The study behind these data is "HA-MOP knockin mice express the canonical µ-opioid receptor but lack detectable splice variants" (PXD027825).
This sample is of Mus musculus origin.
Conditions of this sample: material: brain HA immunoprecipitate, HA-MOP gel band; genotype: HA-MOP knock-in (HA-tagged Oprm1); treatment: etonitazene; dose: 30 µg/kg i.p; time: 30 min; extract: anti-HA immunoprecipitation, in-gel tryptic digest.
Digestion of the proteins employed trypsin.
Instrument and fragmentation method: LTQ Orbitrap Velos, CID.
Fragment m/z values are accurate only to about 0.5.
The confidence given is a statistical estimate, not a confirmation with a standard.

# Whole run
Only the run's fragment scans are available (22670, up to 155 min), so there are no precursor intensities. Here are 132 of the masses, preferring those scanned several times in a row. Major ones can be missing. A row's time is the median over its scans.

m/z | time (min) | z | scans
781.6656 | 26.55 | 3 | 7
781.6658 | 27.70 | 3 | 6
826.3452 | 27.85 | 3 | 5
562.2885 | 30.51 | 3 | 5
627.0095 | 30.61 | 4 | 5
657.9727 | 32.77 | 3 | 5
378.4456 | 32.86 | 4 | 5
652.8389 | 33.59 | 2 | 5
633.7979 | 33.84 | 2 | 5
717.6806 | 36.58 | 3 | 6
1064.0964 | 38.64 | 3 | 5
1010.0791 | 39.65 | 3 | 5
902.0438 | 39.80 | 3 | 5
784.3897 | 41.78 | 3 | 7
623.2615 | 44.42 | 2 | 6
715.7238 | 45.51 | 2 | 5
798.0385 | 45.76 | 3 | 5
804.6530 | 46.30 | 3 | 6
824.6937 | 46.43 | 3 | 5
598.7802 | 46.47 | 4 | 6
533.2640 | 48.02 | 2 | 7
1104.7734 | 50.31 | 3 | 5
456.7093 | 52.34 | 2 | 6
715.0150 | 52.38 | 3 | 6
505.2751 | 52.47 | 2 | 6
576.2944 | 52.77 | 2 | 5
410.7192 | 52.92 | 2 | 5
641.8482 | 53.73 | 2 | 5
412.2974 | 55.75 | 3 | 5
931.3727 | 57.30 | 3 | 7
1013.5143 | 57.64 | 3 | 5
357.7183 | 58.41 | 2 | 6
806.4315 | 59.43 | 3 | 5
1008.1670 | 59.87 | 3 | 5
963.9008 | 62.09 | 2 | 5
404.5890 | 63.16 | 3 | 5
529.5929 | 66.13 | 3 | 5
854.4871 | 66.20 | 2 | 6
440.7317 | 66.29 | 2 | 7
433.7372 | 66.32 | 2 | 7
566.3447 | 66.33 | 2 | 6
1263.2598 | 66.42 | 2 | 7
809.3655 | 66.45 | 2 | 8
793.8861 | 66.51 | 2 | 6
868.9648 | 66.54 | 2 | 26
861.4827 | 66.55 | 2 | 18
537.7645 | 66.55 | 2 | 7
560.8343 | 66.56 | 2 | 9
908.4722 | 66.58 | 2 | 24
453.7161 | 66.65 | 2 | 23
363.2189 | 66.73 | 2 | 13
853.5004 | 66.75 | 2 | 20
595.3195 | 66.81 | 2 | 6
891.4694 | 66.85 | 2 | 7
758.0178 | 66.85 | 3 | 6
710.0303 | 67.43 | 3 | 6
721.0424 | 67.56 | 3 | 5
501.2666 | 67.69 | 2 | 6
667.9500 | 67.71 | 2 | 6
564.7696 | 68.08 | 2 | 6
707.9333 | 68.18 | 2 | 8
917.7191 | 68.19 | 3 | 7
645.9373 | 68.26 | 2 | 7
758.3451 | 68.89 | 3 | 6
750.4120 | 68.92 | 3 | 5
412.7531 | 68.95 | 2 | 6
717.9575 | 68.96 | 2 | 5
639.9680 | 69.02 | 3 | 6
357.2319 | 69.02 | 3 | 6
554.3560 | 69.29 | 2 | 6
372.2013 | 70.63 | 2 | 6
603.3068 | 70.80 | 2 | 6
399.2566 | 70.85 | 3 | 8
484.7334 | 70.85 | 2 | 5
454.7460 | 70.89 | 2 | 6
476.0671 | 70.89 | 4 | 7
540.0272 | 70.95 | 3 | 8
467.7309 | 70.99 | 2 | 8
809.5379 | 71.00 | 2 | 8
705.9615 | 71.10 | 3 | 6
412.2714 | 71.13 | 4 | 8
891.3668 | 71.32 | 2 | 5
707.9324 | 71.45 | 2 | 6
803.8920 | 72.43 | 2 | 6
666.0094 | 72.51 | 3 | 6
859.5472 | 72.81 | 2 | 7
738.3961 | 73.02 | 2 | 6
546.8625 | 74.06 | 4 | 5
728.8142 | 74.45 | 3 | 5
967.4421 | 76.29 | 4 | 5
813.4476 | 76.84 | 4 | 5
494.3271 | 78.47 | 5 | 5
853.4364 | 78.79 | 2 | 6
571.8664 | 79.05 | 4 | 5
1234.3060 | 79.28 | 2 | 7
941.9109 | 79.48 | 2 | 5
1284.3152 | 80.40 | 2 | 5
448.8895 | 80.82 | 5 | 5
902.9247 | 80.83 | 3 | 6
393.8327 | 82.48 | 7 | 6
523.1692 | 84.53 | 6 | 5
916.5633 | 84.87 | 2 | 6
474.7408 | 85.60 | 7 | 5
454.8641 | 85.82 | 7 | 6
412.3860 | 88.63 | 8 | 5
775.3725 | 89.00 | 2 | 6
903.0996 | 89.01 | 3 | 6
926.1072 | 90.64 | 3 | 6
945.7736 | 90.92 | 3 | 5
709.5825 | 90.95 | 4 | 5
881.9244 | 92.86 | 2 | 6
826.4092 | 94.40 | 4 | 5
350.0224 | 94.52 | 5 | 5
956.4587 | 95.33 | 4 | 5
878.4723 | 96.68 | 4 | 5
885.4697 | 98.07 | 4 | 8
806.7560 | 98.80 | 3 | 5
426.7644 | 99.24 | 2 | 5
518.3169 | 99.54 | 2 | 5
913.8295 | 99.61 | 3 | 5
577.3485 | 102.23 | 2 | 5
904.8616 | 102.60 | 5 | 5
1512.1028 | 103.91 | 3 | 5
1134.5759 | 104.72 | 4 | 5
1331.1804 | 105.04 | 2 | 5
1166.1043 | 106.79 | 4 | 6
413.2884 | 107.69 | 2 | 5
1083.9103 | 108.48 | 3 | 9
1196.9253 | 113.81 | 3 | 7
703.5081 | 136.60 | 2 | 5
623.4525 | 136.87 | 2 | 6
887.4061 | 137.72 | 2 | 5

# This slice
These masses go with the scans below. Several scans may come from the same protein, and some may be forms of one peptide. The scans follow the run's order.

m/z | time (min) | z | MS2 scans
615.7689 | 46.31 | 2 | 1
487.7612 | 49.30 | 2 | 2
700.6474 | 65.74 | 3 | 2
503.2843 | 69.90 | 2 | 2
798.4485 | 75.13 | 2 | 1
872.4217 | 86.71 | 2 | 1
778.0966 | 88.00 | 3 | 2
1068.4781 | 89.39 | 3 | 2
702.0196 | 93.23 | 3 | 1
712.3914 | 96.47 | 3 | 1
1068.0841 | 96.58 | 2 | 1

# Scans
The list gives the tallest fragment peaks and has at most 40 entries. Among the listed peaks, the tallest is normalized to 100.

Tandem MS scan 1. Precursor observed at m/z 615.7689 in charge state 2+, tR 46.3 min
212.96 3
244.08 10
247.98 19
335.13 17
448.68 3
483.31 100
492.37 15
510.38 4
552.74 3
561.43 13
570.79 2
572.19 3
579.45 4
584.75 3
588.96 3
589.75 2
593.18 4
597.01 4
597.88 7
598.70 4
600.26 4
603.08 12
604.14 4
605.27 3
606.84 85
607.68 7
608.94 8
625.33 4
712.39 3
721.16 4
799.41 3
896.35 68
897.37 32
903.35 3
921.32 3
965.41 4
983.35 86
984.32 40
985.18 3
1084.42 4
Ion assignments: y4+ (510.38); y5+ (625.33); y6+ (712.39); y7+ (799.41); y8+ (896.35); y8++ (448.68); y9+ (983.35); y10++ (572.19); b2+ (247.98); b3+ (335.13); b7+ (721.16); b9+ (921.32); b10+ (1084.42); y9-H2O+ (965.41); y9-H2O++ (483.31); b9-H2O+ (903.35); y9++ or y4-H2O+ (492.37); parent-H2O++ (606.84); y8+ 13C (897.37); y9+ 13C (984.32)
Possible peptides:
  SC[Carbamidomethyl]SPSSDSIYK (confidence 0.99)
Protein: Embryonal Fyn-associated substrate (Efs, Q64355)

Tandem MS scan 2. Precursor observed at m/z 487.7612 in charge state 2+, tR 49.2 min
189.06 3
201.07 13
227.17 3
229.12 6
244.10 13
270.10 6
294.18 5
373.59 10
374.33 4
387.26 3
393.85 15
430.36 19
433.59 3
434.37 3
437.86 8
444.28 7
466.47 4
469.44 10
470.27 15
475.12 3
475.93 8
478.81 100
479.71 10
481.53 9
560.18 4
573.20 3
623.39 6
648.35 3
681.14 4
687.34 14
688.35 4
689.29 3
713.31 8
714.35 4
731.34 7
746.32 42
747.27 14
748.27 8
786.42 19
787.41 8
Ion assignments: y2+ (244.10); y4+ (444.28); y6+ (687.34); y7+ (786.42); y7++ (393.85); b2+ (189.06); b7+ (731.34); y2-NH3+ (227.17); b3-H2O+ (270.10); b7-H2O+ (713.31); parent-H2O++ (478.81); y6+ 13C (688.35); y7+ 13C (787.41)
Possible peptides:
  STVNESLPK (confidence 0.99)
Protein: RalBP1-associated Eps domain-containing protein 2 (Reps2, Q80XA6)

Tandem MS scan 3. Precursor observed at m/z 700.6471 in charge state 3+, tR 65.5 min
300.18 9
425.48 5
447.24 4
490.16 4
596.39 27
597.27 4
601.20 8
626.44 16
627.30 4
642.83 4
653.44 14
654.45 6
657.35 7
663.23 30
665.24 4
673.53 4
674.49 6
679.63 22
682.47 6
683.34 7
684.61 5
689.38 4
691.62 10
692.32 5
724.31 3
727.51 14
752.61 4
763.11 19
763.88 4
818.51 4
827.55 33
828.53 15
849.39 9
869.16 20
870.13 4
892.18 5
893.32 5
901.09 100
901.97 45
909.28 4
Ion assignments: y4+ (490.16); y5+ (653.44); y7+ (849.39); y10++ (596.39); y12++ (727.51); y13++ (763.11); y14++ (827.55); y15++ (901.09); y16+++ (663.23); b2+ (300.18); b3+ (447.24); b7+ (909.28); b10++ (626.44); b12++ (724.31); y5+ 13C (654.45)
Possible peptides:
  LWM[Oxidation]EAM[Oxidation]DGREPVYNSNR (confidence 0.99)
Protein: Rho GTPase-activating protein 26 (Arhgap26, Q6ZQ82)

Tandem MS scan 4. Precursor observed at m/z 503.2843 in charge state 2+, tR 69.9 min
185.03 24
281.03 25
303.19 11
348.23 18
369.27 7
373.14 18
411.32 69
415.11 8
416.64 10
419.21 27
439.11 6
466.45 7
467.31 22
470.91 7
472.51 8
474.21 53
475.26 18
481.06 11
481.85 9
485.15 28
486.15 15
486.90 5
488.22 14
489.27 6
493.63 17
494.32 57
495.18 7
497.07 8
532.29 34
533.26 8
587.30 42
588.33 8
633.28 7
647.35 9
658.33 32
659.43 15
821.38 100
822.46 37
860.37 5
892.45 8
Ion assignments: y3+ (373.14); y4+ (474.21); y5+ (587.30); y6+ (658.33); y7+ (821.38); y7++ (411.32); y8+ (892.45); b2+ (185.03); b3+ (348.23); b4+ (419.21); b5+ (532.29); b6+ (633.28); parent-H2O++ (494.32); y4+ 13C (475.26); b5+ 13C (533.26); y5+ 13C (588.33); y6+ 13C (659.43); y7+ 13C (822.46)
Possible peptides:
  LAYAITPEK (confidence 0.99)
Protein: Sodium-dependent dopamine transporter (Slc6a3, Q61327)

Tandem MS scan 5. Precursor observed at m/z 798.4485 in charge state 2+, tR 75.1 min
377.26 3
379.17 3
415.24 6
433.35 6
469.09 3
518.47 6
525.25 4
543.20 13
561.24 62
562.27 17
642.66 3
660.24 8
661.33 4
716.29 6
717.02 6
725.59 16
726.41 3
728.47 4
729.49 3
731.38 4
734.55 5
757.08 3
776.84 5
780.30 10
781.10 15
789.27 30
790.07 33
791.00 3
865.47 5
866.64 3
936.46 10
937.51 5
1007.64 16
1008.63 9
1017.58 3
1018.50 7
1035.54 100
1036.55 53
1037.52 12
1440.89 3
Ion assignments: y3+ (377.26); y5+ (561.24); y6+ (660.24); y7+ (731.38); b6+ (728.47); b7+ (865.47); b8+ (936.46); b9+ (1035.54); b13++ (725.59); y5-H2O+ (543.20); b9-H2O+ (1017.58); b9-NH3+ (1018.50); a9+ (1007.64); parent-H2O++ (789.27); y5+ 13C (562.27); y6+ 13C (661.33); b7+ 13C (866.64); b8+ 13C (937.51); b9+ 13C (1036.55)
Possible peptides:
  RPLTLFHAVPSTEK (confidence 0.99)
Protein: Rho GTPase-activating protein 26 (Arhgap26, Q6ZQ82)

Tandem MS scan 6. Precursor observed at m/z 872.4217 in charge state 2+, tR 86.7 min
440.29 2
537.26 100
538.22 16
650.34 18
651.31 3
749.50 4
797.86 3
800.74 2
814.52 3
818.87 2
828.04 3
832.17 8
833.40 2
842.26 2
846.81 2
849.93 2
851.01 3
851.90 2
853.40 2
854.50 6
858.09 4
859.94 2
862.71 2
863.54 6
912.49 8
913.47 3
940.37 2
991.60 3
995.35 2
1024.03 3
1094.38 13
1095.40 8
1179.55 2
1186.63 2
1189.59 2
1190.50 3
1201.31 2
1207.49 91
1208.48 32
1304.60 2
Ion assignments: y4+ (440.29); y5+ (537.26); y6+ (650.34); y7+ (749.50); y8+ (912.49); b7+ (832.17); b8+ (995.35); b9+ (1094.38); b10+ (1207.49); b11+ (1304.60); b10-H2O+ (1189.59); b10-NH3+ (1190.50); a10+ (1179.55); parent-H2O++ (863.54); y5+ 13C (538.22); y6+ 13C (651.31); y8+ 13C (913.47); b9+ 13C (1095.40); b10+ 13C (1208.48)
Possible peptides:
  GC[Carbamidomethyl]EEQEVYVIPPPAR (confidence 0.90)
Protein: Embryonal Fyn-associated substrate (Efs, Q64355)

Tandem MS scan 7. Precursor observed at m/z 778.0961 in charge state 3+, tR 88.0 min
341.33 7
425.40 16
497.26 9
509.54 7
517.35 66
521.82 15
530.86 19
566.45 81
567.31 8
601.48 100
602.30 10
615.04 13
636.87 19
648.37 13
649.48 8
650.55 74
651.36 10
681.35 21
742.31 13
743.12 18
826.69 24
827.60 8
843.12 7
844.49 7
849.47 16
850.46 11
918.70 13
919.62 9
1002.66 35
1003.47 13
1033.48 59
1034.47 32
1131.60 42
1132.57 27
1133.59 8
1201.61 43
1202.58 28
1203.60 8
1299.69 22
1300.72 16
Ion assignments: y5+ (497.26); y7+ (681.35); y7++ (341.33); y9+ (849.47); y9++ (425.40); y11+ (1033.48); y13+ (1201.61); y13++ (601.48); y14++ (636.87); y18++ (843.12); b6+ (648.37); b8+ (844.49); b10++ (530.86); b11+ (1131.60); b11++ (566.45); b12++ (615.04); b13+ (1299.69); b13++ (650.55); b15++ (742.31); b17++ (826.69); b19++ (918.70); b21++ (1002.66); y11++ or b5-H2O+ (517.35); y9+ 13C (850.46); y11+ 13C (1034.47); b11+ 13C (1132.57); y13+ 13C (1202.58); b13+ 13C (1300.72)
Possible peptides:
  RPLPALPVSEAPAPSPAPSPAPGR (confidence 0.90)
Protein: Embryonal Fyn-associated substrate (Efs, Q64355)

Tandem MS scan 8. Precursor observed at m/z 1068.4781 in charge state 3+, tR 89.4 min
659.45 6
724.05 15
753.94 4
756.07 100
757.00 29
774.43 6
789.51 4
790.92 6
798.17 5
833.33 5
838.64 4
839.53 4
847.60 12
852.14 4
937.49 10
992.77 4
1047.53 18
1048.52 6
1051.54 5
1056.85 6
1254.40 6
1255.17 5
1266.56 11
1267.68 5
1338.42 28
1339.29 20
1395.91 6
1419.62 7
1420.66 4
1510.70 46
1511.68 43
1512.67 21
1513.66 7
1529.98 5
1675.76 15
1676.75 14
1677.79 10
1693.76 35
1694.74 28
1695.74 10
Ion assignments: y5+ (659.45); y6+ (774.43); y7+ (937.49); y10+ (1266.56); y12+ (1510.70); y12++ (756.07); y17++ (1051.54); y23++ (1338.42); y26+++ (992.77); b15++ (790.92); b16+ (1693.76); b16++ (847.60); b9-H2O+ (833.33); b16-H2O+ (1675.76); y10+ 13C (1267.68); y12+ 13C (1511.68); b16-H2O+ 13C (1676.75); b16+ 13C (1694.74)
Possible peptides:
  EVANDPAGPHNEYEGIPM[Oxidation]AEEYDYVHLK (confidence 0.90)
Protein: Embryonal Fyn-associated substrate (Efs, Q64355)

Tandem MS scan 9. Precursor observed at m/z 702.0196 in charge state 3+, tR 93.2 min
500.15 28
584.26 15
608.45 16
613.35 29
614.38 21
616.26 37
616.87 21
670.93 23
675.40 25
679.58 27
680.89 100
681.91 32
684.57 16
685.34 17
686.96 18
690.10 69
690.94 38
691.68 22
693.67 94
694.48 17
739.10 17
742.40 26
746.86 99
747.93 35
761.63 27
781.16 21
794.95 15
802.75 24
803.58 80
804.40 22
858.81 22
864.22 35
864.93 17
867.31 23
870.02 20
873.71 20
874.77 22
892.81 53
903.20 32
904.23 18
Ion assignments: y8+ (867.31); y12++ (690.10); y13++ (746.86); y14++ (802.75); b4+ (500.15); b5+ (613.35); b13++ (761.63); y11++ or y16+++ (616.26)
Possible peptides:
  [Gln->pyro-Glu]-QM[Oxidation]LQLLM[Oxidation]NHLANVANNHK (confidence 0.90)
Protein: Rho GTPase-activating protein 26 (Arhgap26, Q6ZQ82)

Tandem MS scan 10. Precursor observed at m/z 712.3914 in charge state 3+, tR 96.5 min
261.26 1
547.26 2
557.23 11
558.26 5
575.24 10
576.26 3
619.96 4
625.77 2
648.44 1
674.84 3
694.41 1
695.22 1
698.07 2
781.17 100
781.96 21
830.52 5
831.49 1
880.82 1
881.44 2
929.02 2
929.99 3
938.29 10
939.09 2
Ion assignments: y14++ (781.17); y15++ (830.52); b5+ (575.24); b5-H2O+ (557.23); y17++ or y8+ (938.29); b5+ 13C (576.26)
Possible peptides:
  IFNTVPDVPLTNAQLHLSR (confidence 0.90)
Protein: Rho GTPase-activating protein 26 (Arhgap26, Q6ZQ82)

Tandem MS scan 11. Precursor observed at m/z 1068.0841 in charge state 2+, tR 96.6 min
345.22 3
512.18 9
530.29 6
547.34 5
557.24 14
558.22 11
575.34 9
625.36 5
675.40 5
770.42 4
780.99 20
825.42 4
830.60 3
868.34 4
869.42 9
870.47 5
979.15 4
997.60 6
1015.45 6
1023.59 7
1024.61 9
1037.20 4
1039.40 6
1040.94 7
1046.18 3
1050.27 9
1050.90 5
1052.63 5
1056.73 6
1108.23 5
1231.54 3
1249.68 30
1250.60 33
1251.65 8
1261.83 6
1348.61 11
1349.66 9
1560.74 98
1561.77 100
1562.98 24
Same neutral mass as scan 10, at another charge and at about the same time. The peaks in common include that scan's b5+, y14++ and y15++.
Ion assignments: y4+ (512.18); y5+ (625.36); y9+ (1039.40); y11+ (1249.68); y12+ (1348.61); y14+ (1560.74); y14++ (780.99); y15++ (830.60); b5+ (575.34); y11-H2O+ (1231.54); b5-H2O+ (557.24); b7-NH3+ (770.42); b8-H2O+ (868.34); b8-NH3+ (869.42); a5+ (547.34); b8-NH3+ 13C (870.47); y12+ 13C (1349.66); y14+ 13C (1561.77)
Possible peptides:
  IFNTVPDVPLTNAQLHLSR (confidence 0.90)
Protein: Rho GTPase-activating protein 26 (Arhgap26, Q6ZQ82)

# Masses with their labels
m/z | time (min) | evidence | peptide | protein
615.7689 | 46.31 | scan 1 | SC[Carbamidomethyl]SPSSDSIYK | Efs
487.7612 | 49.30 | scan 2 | STVNESLPK | Reps2
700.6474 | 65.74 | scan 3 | LWM[Oxidation]EAM[Oxidation]DGREPVYNSNR | Arhgap26
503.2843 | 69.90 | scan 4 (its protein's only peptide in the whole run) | LAYAITPEK | Slc6a3 (rests on one peptide)
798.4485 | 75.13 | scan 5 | RPLTLFHAVPSTEK | Arhgap26
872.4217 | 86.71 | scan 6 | GC[Carbamidomethyl]EEQEVYVIPPPAR | Efs
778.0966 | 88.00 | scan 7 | RPLPALPVSEAPAPSPAPSPAPGR | Efs
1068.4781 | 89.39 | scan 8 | EVANDPAGPHNEYEGIPM[Oxidation]AEEYDYVHLK | Efs
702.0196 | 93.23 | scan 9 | [Gln->pyro-Glu]-QM[Oxidation]LQLLM[Oxidation]NHLANVANNHK | Arhgap26
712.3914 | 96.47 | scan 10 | IFNTVPDVPLTNAQLHLSR | Arhgap26
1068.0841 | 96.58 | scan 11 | IFNTVPDVPLTNAQLHLSR | Arhgap26

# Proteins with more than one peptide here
- Scans 1, 6, 7 and 8: 4 peptides of Embryonal Fyn-associated substrate (Efs, Q64355). These scans cover residues 94-108, 119-129, 304-327 and 359-386 of its 560 residues.
- Scans 3, 5, 9, 10 and 11: 4 peptides of Rho GTPase-activating protein 26 (Arhgap26, Q6ZQ82). These scans cover residues 359-375, 502-519, 567-585 and 599-612 of its 814 residues.